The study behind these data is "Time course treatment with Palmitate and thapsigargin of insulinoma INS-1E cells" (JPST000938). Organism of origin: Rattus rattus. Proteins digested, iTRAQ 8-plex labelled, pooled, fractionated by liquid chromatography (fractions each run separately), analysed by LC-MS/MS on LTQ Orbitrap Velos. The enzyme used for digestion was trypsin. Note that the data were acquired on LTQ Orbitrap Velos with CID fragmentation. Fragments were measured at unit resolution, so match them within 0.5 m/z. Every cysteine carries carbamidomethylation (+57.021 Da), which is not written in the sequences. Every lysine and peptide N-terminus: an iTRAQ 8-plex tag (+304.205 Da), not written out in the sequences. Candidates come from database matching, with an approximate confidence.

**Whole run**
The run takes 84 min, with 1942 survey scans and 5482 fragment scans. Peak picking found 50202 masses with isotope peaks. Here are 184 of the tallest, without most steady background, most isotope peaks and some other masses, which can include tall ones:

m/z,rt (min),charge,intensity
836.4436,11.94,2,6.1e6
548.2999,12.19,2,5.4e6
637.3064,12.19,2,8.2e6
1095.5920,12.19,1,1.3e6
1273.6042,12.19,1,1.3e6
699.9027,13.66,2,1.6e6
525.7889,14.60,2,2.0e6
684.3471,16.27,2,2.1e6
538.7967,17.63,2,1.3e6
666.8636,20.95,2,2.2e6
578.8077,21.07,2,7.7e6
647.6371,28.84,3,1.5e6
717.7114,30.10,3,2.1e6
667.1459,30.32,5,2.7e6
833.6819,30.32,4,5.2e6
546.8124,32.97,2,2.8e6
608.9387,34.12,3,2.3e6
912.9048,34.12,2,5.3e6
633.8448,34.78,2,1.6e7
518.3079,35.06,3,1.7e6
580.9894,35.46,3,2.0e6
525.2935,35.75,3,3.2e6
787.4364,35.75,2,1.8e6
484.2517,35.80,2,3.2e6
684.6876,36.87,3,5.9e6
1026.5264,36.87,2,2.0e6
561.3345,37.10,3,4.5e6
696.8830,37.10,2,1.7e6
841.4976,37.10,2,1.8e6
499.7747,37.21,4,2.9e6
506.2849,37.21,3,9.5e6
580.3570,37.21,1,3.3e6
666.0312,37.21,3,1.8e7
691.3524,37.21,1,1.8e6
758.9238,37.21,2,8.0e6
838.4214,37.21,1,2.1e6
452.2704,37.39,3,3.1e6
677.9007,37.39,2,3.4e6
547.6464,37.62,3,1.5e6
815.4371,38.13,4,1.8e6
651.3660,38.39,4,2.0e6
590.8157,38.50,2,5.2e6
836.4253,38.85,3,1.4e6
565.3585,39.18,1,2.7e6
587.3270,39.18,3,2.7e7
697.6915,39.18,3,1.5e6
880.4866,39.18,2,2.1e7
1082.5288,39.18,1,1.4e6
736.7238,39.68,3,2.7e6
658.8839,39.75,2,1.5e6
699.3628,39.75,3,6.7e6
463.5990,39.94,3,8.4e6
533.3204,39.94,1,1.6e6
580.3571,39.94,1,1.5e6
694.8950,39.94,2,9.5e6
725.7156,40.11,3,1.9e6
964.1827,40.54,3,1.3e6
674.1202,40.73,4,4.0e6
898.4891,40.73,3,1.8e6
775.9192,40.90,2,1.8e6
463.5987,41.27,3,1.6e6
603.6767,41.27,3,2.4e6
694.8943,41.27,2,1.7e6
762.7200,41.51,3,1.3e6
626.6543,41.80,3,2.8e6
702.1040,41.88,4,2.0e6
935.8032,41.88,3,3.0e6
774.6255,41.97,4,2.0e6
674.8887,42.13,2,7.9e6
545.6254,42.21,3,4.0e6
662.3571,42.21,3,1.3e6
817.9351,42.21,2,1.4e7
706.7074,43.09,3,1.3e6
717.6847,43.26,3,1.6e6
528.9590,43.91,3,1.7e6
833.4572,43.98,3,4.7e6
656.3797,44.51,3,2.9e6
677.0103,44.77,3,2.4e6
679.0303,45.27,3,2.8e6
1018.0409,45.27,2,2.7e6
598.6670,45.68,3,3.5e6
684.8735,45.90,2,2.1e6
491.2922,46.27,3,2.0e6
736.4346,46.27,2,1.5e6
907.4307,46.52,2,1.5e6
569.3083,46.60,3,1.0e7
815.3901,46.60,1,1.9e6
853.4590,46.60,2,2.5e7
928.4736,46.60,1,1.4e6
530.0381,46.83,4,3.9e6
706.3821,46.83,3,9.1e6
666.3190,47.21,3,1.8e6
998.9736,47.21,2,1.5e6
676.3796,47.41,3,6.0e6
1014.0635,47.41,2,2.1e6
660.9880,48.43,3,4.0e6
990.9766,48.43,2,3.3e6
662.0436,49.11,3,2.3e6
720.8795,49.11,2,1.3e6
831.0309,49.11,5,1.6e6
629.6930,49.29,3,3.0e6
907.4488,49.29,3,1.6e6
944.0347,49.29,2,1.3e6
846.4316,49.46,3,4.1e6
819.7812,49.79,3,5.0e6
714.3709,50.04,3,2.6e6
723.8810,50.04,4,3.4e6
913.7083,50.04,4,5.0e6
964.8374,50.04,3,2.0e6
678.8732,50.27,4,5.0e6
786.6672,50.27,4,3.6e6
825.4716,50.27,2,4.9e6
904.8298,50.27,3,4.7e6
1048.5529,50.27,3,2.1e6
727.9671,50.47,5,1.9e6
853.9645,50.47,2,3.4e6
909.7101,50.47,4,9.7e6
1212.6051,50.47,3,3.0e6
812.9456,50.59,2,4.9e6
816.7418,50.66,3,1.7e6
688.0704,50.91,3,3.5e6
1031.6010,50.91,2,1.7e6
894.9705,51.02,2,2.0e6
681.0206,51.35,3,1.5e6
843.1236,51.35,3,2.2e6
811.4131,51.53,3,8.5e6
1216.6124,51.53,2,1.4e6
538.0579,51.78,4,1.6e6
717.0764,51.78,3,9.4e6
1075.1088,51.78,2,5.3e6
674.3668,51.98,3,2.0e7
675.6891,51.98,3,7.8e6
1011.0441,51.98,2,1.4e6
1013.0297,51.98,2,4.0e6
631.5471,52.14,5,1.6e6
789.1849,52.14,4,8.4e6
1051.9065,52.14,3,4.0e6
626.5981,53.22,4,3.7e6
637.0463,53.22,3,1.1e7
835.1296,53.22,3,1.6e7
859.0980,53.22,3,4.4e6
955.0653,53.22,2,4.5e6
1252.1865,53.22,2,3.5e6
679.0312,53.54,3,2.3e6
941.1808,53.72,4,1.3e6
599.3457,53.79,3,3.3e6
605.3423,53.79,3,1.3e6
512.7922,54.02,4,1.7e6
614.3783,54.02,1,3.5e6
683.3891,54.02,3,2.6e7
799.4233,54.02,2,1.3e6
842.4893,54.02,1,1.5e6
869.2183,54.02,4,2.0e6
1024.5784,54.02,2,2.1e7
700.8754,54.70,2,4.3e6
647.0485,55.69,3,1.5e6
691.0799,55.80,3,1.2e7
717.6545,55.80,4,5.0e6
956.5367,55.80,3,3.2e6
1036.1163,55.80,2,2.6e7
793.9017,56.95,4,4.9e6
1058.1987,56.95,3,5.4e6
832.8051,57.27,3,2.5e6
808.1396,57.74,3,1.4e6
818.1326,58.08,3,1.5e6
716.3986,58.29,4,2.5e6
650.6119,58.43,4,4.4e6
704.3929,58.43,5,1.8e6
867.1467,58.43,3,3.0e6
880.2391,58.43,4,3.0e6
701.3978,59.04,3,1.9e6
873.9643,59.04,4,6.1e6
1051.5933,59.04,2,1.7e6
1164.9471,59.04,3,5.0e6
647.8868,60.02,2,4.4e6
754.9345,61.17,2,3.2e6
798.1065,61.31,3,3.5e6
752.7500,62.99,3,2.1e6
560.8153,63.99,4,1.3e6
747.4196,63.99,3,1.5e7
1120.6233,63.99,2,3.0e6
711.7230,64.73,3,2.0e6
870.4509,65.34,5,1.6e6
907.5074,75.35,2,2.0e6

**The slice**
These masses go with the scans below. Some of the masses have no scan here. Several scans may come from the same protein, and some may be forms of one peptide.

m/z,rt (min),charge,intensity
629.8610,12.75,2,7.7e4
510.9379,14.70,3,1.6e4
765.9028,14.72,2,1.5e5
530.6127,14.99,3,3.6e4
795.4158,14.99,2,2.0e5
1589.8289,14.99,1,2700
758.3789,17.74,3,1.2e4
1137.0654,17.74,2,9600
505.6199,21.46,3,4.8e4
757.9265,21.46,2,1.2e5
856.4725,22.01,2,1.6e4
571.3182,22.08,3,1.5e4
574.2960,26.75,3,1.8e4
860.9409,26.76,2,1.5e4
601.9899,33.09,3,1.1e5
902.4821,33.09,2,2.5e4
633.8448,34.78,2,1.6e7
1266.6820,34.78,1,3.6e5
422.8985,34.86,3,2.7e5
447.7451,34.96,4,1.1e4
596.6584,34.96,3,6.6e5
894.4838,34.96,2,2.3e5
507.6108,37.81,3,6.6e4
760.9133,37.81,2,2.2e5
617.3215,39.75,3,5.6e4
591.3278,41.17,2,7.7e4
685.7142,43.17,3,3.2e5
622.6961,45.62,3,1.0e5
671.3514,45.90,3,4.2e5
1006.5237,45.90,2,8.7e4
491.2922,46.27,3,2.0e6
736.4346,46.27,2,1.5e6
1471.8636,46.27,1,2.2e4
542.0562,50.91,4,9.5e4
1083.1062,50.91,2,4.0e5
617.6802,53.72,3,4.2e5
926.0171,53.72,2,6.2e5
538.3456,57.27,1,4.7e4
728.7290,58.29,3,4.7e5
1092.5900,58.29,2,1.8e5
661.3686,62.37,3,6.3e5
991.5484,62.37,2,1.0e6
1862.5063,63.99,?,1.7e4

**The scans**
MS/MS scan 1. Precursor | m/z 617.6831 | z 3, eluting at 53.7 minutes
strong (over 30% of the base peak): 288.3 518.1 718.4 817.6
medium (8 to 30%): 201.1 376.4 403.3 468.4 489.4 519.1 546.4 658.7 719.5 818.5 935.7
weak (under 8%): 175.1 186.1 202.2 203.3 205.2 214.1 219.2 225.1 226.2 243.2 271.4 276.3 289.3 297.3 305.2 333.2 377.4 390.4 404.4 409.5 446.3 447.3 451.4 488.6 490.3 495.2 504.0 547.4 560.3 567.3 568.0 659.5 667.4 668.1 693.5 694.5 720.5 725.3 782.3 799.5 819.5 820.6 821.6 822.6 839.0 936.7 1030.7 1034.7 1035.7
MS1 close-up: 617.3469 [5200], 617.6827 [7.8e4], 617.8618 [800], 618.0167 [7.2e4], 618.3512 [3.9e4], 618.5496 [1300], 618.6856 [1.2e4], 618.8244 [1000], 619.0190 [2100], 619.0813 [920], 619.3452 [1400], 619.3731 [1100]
Ion assignments: y1 +R (175.1), y2 +L (288.3), y3 +D (403.3), y6 +TVD (718.4), y7 +V (817.6), y7^2 (409.5), y9 +NV (1030.7), b1 +A (376.4), b2 +L (489.4), b3 +G (546.4), b4 +F (693.5), b5 +Q (821.6), b6 +N (935.7), b6^2 (468.4), b7 +V (1034.7), b7^2 (518.1), y7-18 (799.5), b10-18^2 (658.7), b1 13C (377.4), y3 13C (404.4), b2 13C (490.3), b3 13C (547.4), b4 13C (694.5), y6 13C (719.5), y7 13C (818.5), b5 13C (822.6), b6 13C (936.7), b7 13C (1035.7)
Candidate: ALGFQNVVTVDDLR
Chance of being right: 99%
Source protein: Haloacid dehalogenase like hydrolase domain containing 5 (Hdhd5, D3ZQB6, Rattus norvegicus)

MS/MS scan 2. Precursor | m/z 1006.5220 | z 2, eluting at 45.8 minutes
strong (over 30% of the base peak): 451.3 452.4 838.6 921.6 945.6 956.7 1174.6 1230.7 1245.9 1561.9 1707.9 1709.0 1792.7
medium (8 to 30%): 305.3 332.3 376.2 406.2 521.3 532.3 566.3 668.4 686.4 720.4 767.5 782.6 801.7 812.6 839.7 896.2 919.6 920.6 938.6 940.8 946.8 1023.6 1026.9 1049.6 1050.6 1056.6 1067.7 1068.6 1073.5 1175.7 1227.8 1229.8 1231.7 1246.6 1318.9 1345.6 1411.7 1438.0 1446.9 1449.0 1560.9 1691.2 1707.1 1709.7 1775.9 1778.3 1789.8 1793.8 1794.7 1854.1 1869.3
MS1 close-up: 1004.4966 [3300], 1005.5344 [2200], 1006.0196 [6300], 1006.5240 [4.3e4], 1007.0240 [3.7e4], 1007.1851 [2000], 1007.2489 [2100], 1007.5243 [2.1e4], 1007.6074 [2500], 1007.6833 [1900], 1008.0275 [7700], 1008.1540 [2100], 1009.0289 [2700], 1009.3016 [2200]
Ion assignments: y1 +K (451.3), y2 +D (566.3), y4 +SE (782.6), y5 +Y (945.6), y7 +TQ (1174.6), y8 +A (1245.9), y11 +SEV (1560.9), b3 +FSE (668.4), b4 +V (767.5), b5 +A (838.6), b7 +TQ (1067.7), b8 +Y (1230.7), b10 +SE (1446.9), b11 +D (1561.9), y6-17 (1056.6), y8-18 (1227.8), b6-18 (921.6), b7-18 (1049.6), b5 13C (839.7), y5 13C (946.8), y7 13C (1175.7), b8 13C (1231.7)
Candidate: FSEVATQYSEDK
Chance of being right: 99%
Source protein: Peptidyl-prolyl cis-trans isomerase (Pin4, A0ABK0LY56, Rattus norvegicus)

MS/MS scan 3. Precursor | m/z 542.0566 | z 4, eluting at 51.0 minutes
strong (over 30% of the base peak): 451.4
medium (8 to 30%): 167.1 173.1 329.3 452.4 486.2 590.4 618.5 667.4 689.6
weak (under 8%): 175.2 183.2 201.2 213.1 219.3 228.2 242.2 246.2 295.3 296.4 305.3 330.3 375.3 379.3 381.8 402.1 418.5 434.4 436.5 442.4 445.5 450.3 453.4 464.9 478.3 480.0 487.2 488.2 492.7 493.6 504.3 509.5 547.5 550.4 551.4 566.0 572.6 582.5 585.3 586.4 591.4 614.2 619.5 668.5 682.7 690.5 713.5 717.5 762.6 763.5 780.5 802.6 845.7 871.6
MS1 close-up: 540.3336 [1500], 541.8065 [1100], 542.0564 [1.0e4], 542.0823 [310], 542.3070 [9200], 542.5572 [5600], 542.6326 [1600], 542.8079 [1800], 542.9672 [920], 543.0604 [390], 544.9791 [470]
Ion assignments: y1 +K (451.4), y2 +V (550.4), y4 +PD (762.6), y7^2 +QP(ox)C (582.5), b1 +L (418.5), b3 +GD (590.4), b4 +V (689.6), b5 +I (802.6), y1-17 (434.4), b6-18 (871.6), y1 13C (452.4), y2 13C (551.4), b3 13C (591.4), b4 13C (690.5), y4 13C (763.5)
Candidate: LGDVISIQP(ox)CPDVK
Chance of being right: 65%
Next best: LGDVISIQPCP(ox)DVK, probability 5%
The peaks do not settle the modification site.
Source protein: Transitional endoplasmic reticulum ATPase (Vcp, P46462, Rattus norvegicus), if the peptide is right

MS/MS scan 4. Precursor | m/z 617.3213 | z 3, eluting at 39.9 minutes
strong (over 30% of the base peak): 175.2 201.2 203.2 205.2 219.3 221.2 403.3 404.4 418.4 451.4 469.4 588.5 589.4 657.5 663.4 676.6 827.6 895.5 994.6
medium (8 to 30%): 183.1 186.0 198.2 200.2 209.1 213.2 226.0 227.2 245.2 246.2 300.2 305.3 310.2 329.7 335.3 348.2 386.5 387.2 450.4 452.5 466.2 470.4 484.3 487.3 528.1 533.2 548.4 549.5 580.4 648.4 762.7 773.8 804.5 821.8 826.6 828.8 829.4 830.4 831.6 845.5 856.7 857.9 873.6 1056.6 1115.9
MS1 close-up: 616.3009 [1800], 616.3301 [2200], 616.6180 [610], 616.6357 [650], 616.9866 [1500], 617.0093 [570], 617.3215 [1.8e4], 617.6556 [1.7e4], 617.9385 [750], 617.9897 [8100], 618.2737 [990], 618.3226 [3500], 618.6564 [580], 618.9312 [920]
Ion assignments: y1 +R (175.2), y4 +GAD (418.4), y7 +SGN (676.6), y8^2 +P (387.2), b3-18 or y12-18^2 (657.5)
Candidate: TLRCLEPSGNGADR
Chance of being right: 25%
Source protein: Suppressor of cytokine signaling 2 (Socs2, O88582, Rattus norvegicus), if the peptide is right

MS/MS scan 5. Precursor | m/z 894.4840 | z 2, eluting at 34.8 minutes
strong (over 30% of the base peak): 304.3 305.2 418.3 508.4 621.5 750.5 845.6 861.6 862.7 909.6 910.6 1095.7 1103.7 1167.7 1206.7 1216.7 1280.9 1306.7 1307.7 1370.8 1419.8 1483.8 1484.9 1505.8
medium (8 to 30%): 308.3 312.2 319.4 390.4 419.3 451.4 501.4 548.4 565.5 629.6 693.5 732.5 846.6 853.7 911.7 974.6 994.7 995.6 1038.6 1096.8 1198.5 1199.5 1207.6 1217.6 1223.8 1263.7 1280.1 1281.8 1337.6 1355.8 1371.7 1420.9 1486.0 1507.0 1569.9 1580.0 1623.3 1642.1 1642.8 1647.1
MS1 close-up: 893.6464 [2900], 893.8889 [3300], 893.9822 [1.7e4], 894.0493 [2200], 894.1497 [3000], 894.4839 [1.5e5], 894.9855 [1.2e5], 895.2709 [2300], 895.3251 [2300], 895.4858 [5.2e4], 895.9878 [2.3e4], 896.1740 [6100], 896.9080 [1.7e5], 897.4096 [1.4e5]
Ion assignments: y1 +K (451.4), y2 +G (508.4), y3 +I (621.5), y4 +E (750.5), y6 +DE (994.7), y7 +T (1095.7), y8 +Q (1223.8), y9 +M(ox) (1370.8), b1 +I (418.3), b2 +M(ox) (565.5), b3 +Q (693.5), b5 +TD (909.6), b6 +E (1038.6), b7 +E (1167.7), b9 +IG (1337.6), y4-18 (732.5), y8-17 (1206.7), b8-17 (1263.7), a1 (390.4), y7^2 or b2-17 (548.4), b1 13C (419.3), b5 13C (910.6), y6 13C (995.6), y7 13C (1096.8), y8-17 13C (1207.6), y9 13C (1371.7)
Candidate: IM(ox)QTDEEIGK
Chance of being right: 99%
Source protein: Dr1-associated corepressor (Drap1, A0JPP1, Rattus norvegicus)

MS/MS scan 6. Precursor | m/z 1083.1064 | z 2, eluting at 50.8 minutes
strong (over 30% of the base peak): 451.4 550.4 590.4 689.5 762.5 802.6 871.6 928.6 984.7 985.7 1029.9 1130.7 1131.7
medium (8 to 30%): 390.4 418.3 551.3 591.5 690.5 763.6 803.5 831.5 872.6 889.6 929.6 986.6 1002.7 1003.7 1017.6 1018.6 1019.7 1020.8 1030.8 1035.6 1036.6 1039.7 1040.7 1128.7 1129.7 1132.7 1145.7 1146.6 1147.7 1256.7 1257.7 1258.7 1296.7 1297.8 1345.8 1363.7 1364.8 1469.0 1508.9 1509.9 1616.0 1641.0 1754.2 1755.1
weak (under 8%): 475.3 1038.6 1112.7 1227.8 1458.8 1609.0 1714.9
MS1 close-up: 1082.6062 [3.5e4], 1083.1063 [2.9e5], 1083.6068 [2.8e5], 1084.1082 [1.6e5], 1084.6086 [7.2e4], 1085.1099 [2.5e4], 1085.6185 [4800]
Ion assignments: y1 +K (451.4), y2 +V (550.4), y4 +PD (762.5), y6 +P(ox)C (1035.6), y9 +SIQ (1363.7), b1 +L (418.3), b2 +G (475.3), b3 +D (590.4), b4 +V (689.5), b5 +I (802.6), b6 +S (889.6), b7 +I (1002.7), b8 +Q (1130.7), b12 (1616.0), b13 +V (1714.9), y6-18 (1017.6), y7-18 (1145.7), y7-17 (1146.6), y9-18 (1345.8), y10-18 (1458.8), b6-18 (871.6), b7-18 (984.7), b8-18 (1112.7), a1 (390.4), y2 13C (551.3), b3 13C (591.5), b4 13C (690.5), y4 13C (763.6), b5 13C (803.5), b6-18 13C (872.6), b7-18 13C (985.7), b7 13C (1003.7), y6 13C (1036.6), b8 13C (1131.7), y7-17 13C (1147.7), y9 13C (1364.8)
Candidate: LGDVISIQP(ox)CPDVK
Chance of being right: 60%
Next best: LGDVISIQPCP(ox)DVK, probability 10%
The peaks do not settle the modification site.
Source protein: Transitional endoplasmic reticulum ATPase (Vcp, P46462, Rattus norvegicus), if the peptide is right

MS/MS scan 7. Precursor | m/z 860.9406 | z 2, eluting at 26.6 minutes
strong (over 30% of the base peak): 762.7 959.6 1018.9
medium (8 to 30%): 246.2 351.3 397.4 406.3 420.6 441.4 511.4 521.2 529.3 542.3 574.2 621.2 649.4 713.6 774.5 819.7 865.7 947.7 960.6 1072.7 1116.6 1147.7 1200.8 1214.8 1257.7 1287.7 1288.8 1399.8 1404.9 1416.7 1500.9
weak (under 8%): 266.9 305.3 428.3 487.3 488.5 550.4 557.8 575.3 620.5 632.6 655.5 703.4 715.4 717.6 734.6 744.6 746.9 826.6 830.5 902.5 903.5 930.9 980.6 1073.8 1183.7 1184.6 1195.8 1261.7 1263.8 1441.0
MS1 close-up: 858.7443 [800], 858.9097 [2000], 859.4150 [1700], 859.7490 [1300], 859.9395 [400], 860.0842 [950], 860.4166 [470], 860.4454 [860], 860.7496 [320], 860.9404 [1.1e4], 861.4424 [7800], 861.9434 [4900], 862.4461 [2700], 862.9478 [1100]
Ion assignments: y2 +AR (246.2), y5 +QEA (574.2), y6 +E (703.4), y7 +A (774.5), y9 +GA (902.5), y10 +G (959.6), y11 +L (1072.7), y12 +Q (1200.8), y13 +S (1287.7), b2 +ES (521.2), b3 +Q (649.4), b4 +L (762.7), b5 +G (819.7), b7 +GA (947.7), b8 +A (1018.9), b9 +E (1147.7), b11 +QE (1404.9), y4-18 (428.3), y12-17 (1183.7), b3-17 (632.6), b4-18 (744.6), b10-18 (1257.7), a1 (406.3), a4 (734.6), y5 13C (575.3), y9 13C (903.5), y10 13C (960.6), y11 13C (1073.8), y12-17 13C (1184.6)
Candidate: ESQLGGAAEQEAAR
Chance of being right: 99%
Source protein: RIKEN cDNA 4933427D14 gene like (4933427D14Rikl, A0ABK0M017, Rattus norvegicus)

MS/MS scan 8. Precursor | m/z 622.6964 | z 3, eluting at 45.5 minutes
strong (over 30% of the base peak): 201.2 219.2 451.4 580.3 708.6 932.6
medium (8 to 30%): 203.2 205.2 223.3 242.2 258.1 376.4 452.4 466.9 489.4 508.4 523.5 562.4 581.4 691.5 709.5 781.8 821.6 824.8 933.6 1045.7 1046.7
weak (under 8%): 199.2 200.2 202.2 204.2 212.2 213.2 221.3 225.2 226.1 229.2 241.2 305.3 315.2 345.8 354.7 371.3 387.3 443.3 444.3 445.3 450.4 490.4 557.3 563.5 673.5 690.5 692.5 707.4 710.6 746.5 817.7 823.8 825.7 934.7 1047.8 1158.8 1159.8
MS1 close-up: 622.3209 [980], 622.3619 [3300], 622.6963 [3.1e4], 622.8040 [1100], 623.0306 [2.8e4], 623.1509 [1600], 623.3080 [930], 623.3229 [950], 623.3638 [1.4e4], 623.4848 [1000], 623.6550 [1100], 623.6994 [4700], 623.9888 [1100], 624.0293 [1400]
Ion assignments: y1 +K (451.4), y3 +QE (708.6), y4 +L (821.6), b1 +A (376.4), b2 +I (489.4), b4 +EQ (746.5), b5 +A (817.7), b6 +D (932.6), b6^2 (466.9), b7 +L (1045.7), b7^2 (523.5), b8 +L (1158.8), y2-18 (562.4), y3-18 (690.5), y3-17 (691.5), y2 or b8^2 (580.3), y1 13C (452.4), b2 13C (490.4), y3-17 13C (692.5), y3 13C (709.5), b6 13C (933.6), b7 13C (1046.7), b8 13C (1159.8)
Candidate: AIEQADLLQEK
Chance of being right: 99%
Source protein: AP complex subunit sigma (Ap1s2, A6K2M3, Rattus norvegicus)

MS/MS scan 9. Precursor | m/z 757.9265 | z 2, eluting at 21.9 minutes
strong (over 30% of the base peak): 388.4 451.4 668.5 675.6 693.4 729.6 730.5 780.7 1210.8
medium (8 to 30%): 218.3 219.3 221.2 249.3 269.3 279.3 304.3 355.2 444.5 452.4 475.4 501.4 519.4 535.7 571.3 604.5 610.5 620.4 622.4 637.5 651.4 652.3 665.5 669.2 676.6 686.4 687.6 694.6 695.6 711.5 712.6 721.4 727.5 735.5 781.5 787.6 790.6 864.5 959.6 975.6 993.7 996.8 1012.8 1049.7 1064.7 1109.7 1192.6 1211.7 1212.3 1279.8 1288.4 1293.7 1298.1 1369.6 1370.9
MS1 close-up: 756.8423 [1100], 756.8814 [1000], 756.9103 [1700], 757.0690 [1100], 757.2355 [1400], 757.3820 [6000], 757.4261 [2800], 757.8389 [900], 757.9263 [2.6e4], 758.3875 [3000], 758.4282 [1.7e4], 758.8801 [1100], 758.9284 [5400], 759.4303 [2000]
Ion assignments: y1 +K (451.4), y3 +EA (651.4), y4 +E (780.7), y7 +LTD (1109.7), b2 +TL (519.4), b3 +T (620.4), b4 +D (735.5), b5 +E (864.5), b6 +E (993.7), b7 +A (1064.7), b2-18 (501.4), y4 13C (781.5)
Candidate: TLTDEEAK
Chance of being right: 90%
Source protein: FRY like transcription coactivator (Fryl, D3ZQY4, Rattus norvegicus)

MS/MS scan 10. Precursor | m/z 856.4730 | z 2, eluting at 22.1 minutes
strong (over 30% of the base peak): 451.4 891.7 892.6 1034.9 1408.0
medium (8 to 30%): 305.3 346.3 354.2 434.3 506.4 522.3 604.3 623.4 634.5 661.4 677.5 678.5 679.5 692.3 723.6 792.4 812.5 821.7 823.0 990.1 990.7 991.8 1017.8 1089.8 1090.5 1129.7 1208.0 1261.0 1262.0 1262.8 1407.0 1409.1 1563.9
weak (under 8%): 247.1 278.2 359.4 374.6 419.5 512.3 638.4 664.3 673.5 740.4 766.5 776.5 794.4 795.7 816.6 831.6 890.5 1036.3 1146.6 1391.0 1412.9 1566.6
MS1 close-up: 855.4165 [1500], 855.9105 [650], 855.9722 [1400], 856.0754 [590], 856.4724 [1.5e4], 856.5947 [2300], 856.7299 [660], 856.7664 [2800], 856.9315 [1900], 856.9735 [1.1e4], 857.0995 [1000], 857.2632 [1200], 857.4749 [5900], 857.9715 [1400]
Ion assignments: y1 +K (451.4), y3 +GD (623.4), y5 +VV (821.7), y7 +NV (1034.9), b2 +SN (506.4), b4 +GD (678.5), b5 +N (792.4), b6 +V (891.7), b7 +V (990.7), b8 +V (1089.8), b9 +G (1146.6), y1-17 (434.3), y7-17 (1017.8), b4-17 (661.4), b9-17 (1129.7)
Candidate: SNGDNVVVGDK
Chance of being right: 99%
Source protein: Inositol 1,4,5-trisphosphate-gated calcium channel ITPR3 (Itpr3, Q63269, Rattus norvegicus)

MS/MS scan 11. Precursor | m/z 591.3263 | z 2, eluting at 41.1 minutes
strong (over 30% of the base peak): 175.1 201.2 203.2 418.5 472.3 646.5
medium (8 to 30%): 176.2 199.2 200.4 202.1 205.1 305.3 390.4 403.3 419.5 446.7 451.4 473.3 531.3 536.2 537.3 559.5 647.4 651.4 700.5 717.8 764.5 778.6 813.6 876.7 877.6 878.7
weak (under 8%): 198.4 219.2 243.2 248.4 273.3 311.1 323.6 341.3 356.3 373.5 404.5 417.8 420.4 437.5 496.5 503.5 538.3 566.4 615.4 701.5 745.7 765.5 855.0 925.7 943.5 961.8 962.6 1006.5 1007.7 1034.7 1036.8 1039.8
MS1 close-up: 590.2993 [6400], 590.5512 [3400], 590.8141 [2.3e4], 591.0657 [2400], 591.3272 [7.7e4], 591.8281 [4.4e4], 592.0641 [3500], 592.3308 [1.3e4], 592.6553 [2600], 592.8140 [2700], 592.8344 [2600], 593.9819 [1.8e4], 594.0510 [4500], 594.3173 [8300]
Ion assignments: y1 +R (175.1), y3 +M(ox)D (437.5), y4 +V (536.2), y5 +D (651.4), y6 +L (764.5), b1 +L (418.5), b2 +L (531.3), b3 +D (646.5), b4 +V (745.7), b6 +M(ox)D (1007.7), y2-17 (273.3), a1 (390.4), a2 (503.5), b1 13C (419.5), y4 13C (537.3), b3 13C (647.4), y6 13C (765.5)
Candidate: LLDVM(ox)DR
Chance of being right: 70%
Source protein: Interferon regulatory factor 6 (Predicted) (Irf6, A6JH20, Rattus norvegicus), if the peptide is right

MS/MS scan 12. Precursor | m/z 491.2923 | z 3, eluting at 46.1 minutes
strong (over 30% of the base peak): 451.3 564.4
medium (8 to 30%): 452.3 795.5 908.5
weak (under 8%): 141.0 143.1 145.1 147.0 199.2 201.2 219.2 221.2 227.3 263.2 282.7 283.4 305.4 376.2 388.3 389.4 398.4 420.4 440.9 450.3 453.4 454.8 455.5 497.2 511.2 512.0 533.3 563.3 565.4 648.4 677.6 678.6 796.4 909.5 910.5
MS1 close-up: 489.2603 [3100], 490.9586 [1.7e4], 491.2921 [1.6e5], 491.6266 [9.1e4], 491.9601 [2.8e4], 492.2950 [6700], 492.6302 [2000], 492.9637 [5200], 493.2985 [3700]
Ion assignments: y1 +K (451.3), y2 +I (564.4), y3 +L (677.6), b1 +D (420.4), b2 +L (533.3), b3 +D (648.4), b4 +M(ox) (795.5), b4^2 (398.4), b5 +L (908.5), b5^2 (454.8), b4-18^2 (389.4), y1 13C (452.3), y2 13C (565.4), y3 13C (678.6), b4 13C (796.4), b5 13C (909.5)
Candidate: DLDM(ox)LIK
Chance of being right: 99%
Source protein: Nucleobindin-2 (Nucb2, Q9JI85, Rattus norvegicus)

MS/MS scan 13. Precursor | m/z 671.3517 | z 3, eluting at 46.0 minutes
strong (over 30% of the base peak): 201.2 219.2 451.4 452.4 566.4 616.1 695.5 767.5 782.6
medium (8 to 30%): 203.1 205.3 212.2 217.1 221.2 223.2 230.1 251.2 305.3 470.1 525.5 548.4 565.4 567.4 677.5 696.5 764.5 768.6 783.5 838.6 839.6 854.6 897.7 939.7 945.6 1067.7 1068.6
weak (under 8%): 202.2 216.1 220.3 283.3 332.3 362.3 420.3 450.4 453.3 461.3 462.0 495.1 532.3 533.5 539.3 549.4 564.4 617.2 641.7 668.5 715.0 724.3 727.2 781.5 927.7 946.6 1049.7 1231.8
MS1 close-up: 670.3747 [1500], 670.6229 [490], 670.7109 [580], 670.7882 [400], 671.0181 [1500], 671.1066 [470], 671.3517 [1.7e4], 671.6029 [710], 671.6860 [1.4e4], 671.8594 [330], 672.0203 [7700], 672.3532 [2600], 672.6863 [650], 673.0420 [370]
Same neutral mass as scan 2, at another charge and at about the same time. Recurring here: scan 2's b3, b4, b5, b7, y1, y2, y4 and y5.
Ion assignments: y1 +K (451.4), y2 +D (566.4), y3 +E (695.5), y4 +S (782.6), y5 +Y (945.6), b2 +FS (539.3), b3 +E (668.5), b4 +V (767.5), b5 +A (838.6), b6 +T (939.7), b7 +Q (1067.7), b8^2 +Y (616.1), y2-18 (548.4), y3-18 (677.5), y4-18 (764.5), b7-18 (1049.7), b7-18^2 (525.5), b10-18^2 (715.0), y2 13C (567.4), y3 13C (696.5), b4 13C (768.6), y4 13C (783.5), b5 13C (839.6), y5 13C (946.6), b7 13C (1068.6)
Candidate: FSEVATQYSEDK
Chance of being right: 99%
Source protein: Peptidyl-prolyl cis-trans isomerase (Pin4, A0ABK0LY56, Rattus norvegicus)

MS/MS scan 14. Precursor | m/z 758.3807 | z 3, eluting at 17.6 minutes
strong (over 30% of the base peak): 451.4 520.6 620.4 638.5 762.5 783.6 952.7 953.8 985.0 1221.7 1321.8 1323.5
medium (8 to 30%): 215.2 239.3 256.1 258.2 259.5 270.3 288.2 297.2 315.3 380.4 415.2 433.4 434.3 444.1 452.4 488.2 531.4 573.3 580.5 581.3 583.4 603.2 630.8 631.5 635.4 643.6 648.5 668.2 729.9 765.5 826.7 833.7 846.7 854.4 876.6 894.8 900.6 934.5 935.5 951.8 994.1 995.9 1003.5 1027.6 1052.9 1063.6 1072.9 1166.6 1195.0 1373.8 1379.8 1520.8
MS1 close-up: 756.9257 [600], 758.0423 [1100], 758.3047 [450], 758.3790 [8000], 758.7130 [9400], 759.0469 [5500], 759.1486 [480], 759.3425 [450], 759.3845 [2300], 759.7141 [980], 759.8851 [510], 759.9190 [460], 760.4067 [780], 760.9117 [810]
Ion assignments: y1 +K (451.4), y2 +E (580.5), y4 +GQ (765.5), y8^2 (583.4), b1 +Q (433.4), b3 +SQ (648.5), b8 (1221.7), b10 +TG (1379.8), b12^2 +EG (783.6), y5-18 (876.6), b3-17 (631.5), a3 (620.4), y1 13C (452.4), y2 13C (581.3)
Candidate: QSQGQCDLTGEGQEK
Chance of being right: 99%
Source protein: Elongation factor-like GTPase 1 (Efl1, A6JCK4, Rattus norvegicus)

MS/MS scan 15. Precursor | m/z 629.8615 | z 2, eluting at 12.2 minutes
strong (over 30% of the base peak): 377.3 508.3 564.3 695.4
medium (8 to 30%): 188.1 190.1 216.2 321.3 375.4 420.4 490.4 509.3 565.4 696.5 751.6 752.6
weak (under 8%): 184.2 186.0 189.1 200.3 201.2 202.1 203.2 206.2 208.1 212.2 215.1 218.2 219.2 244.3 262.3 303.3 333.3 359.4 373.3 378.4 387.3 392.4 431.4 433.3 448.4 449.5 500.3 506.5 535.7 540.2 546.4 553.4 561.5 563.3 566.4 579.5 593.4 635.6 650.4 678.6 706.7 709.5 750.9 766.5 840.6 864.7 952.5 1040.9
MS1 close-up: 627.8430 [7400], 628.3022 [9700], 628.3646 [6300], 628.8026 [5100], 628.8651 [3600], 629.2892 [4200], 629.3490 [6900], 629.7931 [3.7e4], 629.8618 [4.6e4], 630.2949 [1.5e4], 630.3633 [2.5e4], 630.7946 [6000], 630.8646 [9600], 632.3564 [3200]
Ion assignments: y2 +GK (508.3), y5^2 +SGT (377.3), b4 (593.4), b5 +G (650.4), b6 +T (751.6), y1-18 (433.3), y2-18 (490.4), y2 13C (509.3), b6 13C (752.6)
Candidate: SGGSGTGK
Chance of being right: 45%
Source protein: Prefoldin subunit 2 (Pfdn2, B0BN18, Rattus norvegicus), if the peptide is right

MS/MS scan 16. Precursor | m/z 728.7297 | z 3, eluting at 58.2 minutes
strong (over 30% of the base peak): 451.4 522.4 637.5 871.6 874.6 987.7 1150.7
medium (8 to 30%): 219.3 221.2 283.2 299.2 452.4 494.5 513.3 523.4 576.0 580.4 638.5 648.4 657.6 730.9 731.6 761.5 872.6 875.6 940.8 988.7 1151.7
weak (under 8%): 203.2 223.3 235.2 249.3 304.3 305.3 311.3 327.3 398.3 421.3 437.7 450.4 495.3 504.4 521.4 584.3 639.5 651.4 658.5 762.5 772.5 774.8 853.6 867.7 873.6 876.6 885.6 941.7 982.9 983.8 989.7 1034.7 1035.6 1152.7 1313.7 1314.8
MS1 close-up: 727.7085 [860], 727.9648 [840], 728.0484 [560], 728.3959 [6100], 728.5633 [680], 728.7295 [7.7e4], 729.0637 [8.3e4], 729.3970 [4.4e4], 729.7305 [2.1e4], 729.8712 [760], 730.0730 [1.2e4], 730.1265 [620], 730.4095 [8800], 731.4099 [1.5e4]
Ion assignments: y1 +K (451.4), y2 +A (522.4), y3 +D (637.5), y5 +FS (871.6), y6 +Y (1034.7), b3 +NND (648.4), b4 +L (761.5), b5 +I (874.6), b6 +L (987.7), b6^2 (494.5), b7 +Y (1150.7), b7^2 (576.0), b8 +Y (1313.7), b8^2 (657.6), b9^2 +F (730.9), b12^2 +SDA (867.7), y2-18 (504.4), y5-18 (853.6), y1 13C (452.4), y2 13C (523.4), y3 13C (638.5), b4 13C (762.5), y5 13C (872.6), b5 13C (875.6), b6 13C (988.7), y6 13C (1035.6), b7 13C (1151.7), b8 13C (1314.8)
Candidate: NNDLILYYFSDAK
Chance of being right: 99%
Source protein: Long-chain-fatty-acid--CoA ligase 5 (Acsl5, O88813, Rattus norvegicus)

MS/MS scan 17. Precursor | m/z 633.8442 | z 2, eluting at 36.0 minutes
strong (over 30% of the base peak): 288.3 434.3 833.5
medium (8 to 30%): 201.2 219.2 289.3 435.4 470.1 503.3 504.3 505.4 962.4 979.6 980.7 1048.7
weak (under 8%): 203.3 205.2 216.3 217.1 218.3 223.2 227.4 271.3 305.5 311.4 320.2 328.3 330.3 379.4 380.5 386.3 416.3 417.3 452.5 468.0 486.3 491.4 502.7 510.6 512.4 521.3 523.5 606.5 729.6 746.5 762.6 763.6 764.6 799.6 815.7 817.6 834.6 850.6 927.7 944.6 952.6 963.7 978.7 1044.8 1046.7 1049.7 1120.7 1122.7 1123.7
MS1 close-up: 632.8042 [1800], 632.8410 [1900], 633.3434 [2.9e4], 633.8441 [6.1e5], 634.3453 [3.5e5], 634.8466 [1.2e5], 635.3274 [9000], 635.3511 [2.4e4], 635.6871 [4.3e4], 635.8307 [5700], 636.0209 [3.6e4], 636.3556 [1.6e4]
Ion assignments: y2 +IR (288.3), y3 +E (417.3), y4 +S (504.3), y6 +IE (746.5), y7 +S (833.5), b1 +E (434.3), b2 +S (521.3), b5 +IES (850.6), b6 +E (979.6), y2-17 (271.3), y4-18 (486.3), b2-18 (503.3), a3 (606.5), b1 13C (435.4), y4 13C (505.4), y7 13C (834.6), b6 13C (980.7)
Candidate: ESIESEIR
Chance of being right: 95%
Source protein: Transitional endoplasmic reticulum ATPase (Vcp, P46462, Rattus norvegicus)

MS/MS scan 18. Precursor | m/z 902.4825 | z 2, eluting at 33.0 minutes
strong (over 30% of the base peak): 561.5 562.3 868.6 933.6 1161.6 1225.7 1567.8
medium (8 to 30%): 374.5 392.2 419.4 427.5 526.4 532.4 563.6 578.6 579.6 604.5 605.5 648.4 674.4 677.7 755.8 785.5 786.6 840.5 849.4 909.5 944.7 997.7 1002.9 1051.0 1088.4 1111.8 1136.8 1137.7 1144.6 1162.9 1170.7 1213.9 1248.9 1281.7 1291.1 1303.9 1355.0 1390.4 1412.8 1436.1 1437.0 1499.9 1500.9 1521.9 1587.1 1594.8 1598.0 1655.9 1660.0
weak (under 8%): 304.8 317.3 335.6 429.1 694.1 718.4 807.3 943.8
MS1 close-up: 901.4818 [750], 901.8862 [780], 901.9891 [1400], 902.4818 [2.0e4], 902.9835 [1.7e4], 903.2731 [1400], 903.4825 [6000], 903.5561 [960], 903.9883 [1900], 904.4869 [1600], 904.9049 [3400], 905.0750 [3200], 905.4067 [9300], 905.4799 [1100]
Ion assignments: y2 +QK (579.6), y7 (1136.8), y9 +M(ox)E (1412.8), b1 +S (392.2), b5 (868.6), b6 +E (997.7), b8 +ID (1225.7), y2-18 (561.5), y8-17 (1248.9)
Candidate: SM(ox)ESIEIDQK
Chance of being right: 99%
Source protein: Dual specificity mitogen-activated protein kinase kinase 7 (Map2k7, Q4KSH7, Rattus norvegicus)

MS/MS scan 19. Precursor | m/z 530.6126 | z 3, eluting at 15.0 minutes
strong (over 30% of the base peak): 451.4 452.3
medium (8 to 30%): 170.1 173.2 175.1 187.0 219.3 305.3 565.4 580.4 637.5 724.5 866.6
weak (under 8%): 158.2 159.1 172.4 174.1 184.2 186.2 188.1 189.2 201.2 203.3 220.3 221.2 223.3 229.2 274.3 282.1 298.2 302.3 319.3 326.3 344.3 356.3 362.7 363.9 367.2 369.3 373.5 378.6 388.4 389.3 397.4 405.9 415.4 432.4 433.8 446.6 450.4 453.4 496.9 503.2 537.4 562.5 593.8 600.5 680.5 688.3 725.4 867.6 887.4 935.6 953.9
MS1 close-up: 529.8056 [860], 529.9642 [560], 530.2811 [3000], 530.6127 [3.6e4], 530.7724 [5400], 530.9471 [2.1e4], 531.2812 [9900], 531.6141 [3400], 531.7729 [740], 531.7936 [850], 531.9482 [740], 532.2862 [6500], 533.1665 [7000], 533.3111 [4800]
Ion assignments: y1 +K (451.4), y2 +E (580.4), y3 +G (637.5), y4 +S (724.5), b2 +M(ox)I (565.4), b3 +D (680.5), b5 +GE (866.6), b5^2 (433.8), y2-18 (562.5), y4 13C (725.4), b5 13C (867.6)
Candidate: M(ox)IDGESGEK
Chance of being right: 99%
Source protein: Voltage-dependent calcium channel subunit alpha-2/delta-1 (Cacna2d1, P54290, Rattus norvegicus)

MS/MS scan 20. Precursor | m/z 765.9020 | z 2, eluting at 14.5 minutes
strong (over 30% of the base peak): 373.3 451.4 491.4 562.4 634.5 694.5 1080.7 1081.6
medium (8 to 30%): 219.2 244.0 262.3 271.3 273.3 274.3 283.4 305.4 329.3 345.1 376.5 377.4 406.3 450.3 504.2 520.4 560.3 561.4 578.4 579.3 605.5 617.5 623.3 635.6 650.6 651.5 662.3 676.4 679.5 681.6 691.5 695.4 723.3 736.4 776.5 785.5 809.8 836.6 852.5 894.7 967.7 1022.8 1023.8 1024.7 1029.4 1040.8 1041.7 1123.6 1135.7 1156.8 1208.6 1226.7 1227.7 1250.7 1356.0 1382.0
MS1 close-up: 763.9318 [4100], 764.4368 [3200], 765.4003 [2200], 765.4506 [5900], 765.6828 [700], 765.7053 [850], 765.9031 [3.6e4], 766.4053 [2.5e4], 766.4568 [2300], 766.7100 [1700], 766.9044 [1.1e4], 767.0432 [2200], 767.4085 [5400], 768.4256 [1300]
Ion assignments: y1 +K (451.4), y3 +ID (679.5), y6 +CSN (1040.8), y7^2 +D (578.4), b1 +A (376.5), b2 +D (491.4), b5 +CSN (852.5), b7 +ID (1080.7), y6-18 (1022.8), y6-17 (1023.8), a3 (623.3), y6-17 13C (1024.7), y6 13C (1041.7), b7 13C (1081.6)
Candidate: ADCSNIDK
Chance of being right: 90%
Source protein: MOB-like protein phocein (Mob4, Q9QYW3, Rattus norvegicus)

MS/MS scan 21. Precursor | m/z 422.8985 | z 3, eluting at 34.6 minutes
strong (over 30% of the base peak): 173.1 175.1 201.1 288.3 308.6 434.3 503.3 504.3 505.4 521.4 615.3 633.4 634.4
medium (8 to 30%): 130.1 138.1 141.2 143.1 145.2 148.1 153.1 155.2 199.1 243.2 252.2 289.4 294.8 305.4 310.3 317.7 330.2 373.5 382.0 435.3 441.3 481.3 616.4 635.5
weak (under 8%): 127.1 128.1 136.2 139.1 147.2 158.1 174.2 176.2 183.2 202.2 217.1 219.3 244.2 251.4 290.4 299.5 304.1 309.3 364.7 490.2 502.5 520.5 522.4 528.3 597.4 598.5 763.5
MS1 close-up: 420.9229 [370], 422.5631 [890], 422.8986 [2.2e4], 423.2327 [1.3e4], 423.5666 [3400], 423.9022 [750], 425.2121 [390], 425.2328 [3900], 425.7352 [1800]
Same neutral mass as scan 17, in a different charge state. Recurring here: scan 17's b1, b2, y2 and y4.
Ion assignments: y1 +R (175.1), y2 +I (288.3), y4 +SE (504.3), y5 +E (633.4), b1 +E (434.3), b2 +S (521.4), b4 +IE (763.5), y1-17 (158.1), b2-18 (503.3), b6-18^2 (481.3), y5^2 or b3^2 (317.7), b4-18^2 or y6^2 (373.5), b1 13C (435.3), y4 13C (505.4), b2 13C (522.4)
Candidate: ESIESEIR
Chance of being right: 99%
Source protein: Transitional endoplasmic reticulum ATPase (Vcp, P46462, Rattus norvegicus)

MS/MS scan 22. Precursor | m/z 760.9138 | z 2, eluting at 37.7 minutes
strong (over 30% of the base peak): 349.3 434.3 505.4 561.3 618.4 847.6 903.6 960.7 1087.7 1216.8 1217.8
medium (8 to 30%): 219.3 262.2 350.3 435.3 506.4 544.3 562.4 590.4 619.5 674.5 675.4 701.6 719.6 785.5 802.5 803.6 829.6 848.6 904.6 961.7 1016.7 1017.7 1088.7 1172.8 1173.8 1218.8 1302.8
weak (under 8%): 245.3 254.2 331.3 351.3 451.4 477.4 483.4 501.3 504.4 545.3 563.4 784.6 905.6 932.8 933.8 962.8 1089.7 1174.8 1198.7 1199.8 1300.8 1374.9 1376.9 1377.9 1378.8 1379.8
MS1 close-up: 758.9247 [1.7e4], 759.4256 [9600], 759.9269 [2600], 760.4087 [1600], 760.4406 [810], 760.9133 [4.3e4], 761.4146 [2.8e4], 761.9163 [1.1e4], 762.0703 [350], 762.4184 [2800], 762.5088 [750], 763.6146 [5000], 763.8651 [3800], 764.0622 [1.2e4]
Ion assignments: y2 +SR (262.2), y3 +S (349.3), y5 +PD (561.3), y6 +I (674.5), y7 +Q (802.5), y8 +T (903.6), y9 +L (1016.7), y10 +A (1087.7), b1 +E (434.3), b2 +A (505.4), b3 +L (618.4), b4 +T (719.6), b5 +Q (847.6), b6 +I (960.7), b8 +PD (1172.8), y2-17 (245.3), y3-18 (331.3), y7-18 (784.6), y7-17 (785.5), b4-18 (701.6), b5-18 (829.6), a2 (477.4), a3 (590.4), y5-17 or y10^2 (544.3), y3 13C (350.3), b1 13C (435.3), b2 13C (506.4), y5 13C (562.4), b3 13C (619.5), y6 13C (675.4), y7 13C (803.6), b5 13C (848.6), y8 13C (904.6), b6 13C (961.7), y9 13C (1017.7), y10 13C (1088.7), b8 13C (1173.8)
Candidate: EALTQIPDSSR
Chance of being right: 99%
Source protein: Nucleoporin 160 (Nup160, D3ZBL6, Rattus norvegicus)

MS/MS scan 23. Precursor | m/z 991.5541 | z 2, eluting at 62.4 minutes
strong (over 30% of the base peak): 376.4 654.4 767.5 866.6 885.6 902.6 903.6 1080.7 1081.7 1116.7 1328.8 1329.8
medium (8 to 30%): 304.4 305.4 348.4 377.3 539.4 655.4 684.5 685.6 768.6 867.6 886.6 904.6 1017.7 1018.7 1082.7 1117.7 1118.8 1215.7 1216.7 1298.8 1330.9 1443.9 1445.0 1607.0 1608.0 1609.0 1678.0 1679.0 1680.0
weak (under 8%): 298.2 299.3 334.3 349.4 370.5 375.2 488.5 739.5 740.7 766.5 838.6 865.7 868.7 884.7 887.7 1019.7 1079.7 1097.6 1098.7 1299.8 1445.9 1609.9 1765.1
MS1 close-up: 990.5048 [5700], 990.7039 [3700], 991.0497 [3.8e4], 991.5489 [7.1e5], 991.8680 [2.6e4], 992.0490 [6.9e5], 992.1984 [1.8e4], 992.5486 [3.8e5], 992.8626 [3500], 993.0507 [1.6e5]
Ion assignments: y4 (488.5), y6 +PV (684.5), y7 +W(diox) (902.6), y8 +D (1017.7), y9 +V (1116.7), y10 +V (1215.7), y11 +L (1328.8), y12 +D (1443.9), y13 +Y (1607.0), b1 +A (376.4), b2 +Y (539.4), b3 +D (654.4), b4 +L (767.5), b5 +V (866.6), b7 +VD (1080.7), b8 +W(diox) (1298.8), y3-17 (370.5), y7-18 (884.7), a1 (348.4), a4 (739.5), a5 (838.6), b1 13C (377.3), b3 13C (655.4), b4 13C (768.6), b5 13C (867.6), y7 13C (903.6), y8 13C (1018.7), b7 13C (1081.7), y9 13C (1117.7), y10 13C (1216.7), b8 13C (1299.8), y11 13C (1329.8), y12 13C (1445.0), y13 13C (1608.0)
Candidate: AYDLVVDW(diox)PVTLVR
Chance of being right: 90%
Source protein: NADH dehydrogenase [ubiquinone] 1 beta subcomplex subunit 10 (Ndufb10, A6HCX0, Rattus norvegicus)

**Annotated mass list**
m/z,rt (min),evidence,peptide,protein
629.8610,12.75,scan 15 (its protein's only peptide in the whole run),SGGSGTGK (only a guess),"Pfdn2, if the peptide is right (rests on one peptide)"
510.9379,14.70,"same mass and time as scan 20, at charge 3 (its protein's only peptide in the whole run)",ADCSNIDK,Mob4 (rests on one peptide)
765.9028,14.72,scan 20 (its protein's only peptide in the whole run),ADCSNIDK,Mob4 (rests on one peptide)
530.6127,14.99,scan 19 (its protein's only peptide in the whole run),M(ox)IDGESGEK,Cacna2d1 (rests on one peptide)
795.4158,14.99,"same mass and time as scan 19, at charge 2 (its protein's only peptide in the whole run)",M(ox)IDGESGEK,Cacna2d1 (rests on one peptide)
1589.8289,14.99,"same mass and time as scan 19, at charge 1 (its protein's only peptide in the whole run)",M(ox)IDGESGEK,Cacna2d1 (rests on one peptide)
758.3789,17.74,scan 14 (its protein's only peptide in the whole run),QSQGQCDLTGEGQEK,Efl1 (rests on one peptide)
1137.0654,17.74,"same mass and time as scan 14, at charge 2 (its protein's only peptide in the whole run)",QSQGQCDLTGEGQEK,Efl1 (rests on one peptide)
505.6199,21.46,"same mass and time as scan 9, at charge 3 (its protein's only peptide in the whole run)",TLTDEEAK,Fryl (rests on one peptide)
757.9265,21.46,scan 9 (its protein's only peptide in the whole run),TLTDEEAK,Fryl (rests on one peptide)
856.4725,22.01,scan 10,SNGDNVVVGDK,Itpr3
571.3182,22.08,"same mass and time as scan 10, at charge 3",SNGDNVVVGDK,Itpr3
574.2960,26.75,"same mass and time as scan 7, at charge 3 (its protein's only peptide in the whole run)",ESQLGGAAEQEAAR,RIKEN cDNA 4933427D14 gene like (A0ABK0M017) (rests on one peptide)
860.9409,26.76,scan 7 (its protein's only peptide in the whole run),ESQLGGAAEQEAAR,RIKEN cDNA 4933427D14 gene like (A0ABK0M017) (rests on one peptide)
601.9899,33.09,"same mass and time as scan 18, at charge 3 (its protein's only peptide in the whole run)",SM(ox)ESIEIDQK,Map2k7 (rests on one peptide)
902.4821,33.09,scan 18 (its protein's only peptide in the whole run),SM(ox)ESIEIDQK,Map2k7 (rests on one peptide)
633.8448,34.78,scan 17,ESIESEIR,Vcp
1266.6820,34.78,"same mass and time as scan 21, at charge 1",ESIESEIR,Vcp
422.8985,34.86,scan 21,ESIESEIR,Vcp
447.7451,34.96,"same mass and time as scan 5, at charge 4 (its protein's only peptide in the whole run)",IM(ox)QTDEEIGK,Drap1 (rests on one peptide)
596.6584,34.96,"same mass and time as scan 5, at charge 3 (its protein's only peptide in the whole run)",IM(ox)QTDEEIGK,Drap1 (rests on one peptide)
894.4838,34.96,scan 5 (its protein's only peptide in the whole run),IM(ox)QTDEEIGK,Drap1 (rests on one peptide)
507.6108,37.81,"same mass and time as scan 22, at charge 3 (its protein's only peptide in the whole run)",EALTQIPDSSR,Nup160 (rests on one peptide)
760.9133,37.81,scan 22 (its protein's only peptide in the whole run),EALTQIPDSSR,Nup160 (rests on one peptide)
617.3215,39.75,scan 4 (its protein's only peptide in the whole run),TLRCLEPSGNGADR (only a guess),"Socs2, if the peptide is right (rests on one peptide)"
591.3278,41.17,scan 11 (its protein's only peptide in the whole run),LLDVM(ox)DR (uncertain),"Irf6, if the peptide is right (rests on one peptide)"
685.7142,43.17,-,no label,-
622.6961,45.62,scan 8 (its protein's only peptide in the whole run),AIEQADLLQEK,Ap1s2 (rests on one peptide)
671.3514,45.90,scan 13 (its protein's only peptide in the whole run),FSEVATQYSEDK,Pin4 (rests on one peptide)
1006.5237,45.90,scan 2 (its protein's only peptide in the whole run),FSEVATQYSEDK,Pin4 (rests on one peptide)
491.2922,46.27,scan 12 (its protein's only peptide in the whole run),DLDM(ox)LIK,Nucb2 (rests on one peptide)
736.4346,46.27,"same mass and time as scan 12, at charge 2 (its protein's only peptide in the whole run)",DLDM(ox)LIK,Nucb2 (rests on one peptide)
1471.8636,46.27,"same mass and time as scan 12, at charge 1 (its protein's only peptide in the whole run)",DLDM(ox)LIK,Nucb2 (rests on one peptide)
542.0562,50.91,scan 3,LGDVISIQP(ox)CPDVK (uncertain),"Vcp, if the peptide is right"
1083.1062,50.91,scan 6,LGDVISIQP(ox)CPDVK (uncertain),"Vcp, if the peptide is right"
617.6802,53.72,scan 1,ALGFQNVVTVDDLR,Hdhd5
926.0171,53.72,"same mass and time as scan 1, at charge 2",ALGFQNVVTVDDLR,Hdhd5
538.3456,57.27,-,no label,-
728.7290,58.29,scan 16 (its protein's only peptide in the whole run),NNDLILYYFSDAK,Acsl5 (rests on one peptide)
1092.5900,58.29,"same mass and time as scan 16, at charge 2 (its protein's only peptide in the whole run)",NNDLILYYFSDAK,Acsl5 (rests on one peptide)
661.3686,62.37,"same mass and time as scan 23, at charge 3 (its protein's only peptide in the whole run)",AYDLVVDW(diox)PVTLVR,Ndufb10 (rests on one peptide)
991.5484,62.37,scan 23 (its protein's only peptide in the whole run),AYDLVVDW(diox)PVTLVR,Ndufb10 (rests on one peptide)
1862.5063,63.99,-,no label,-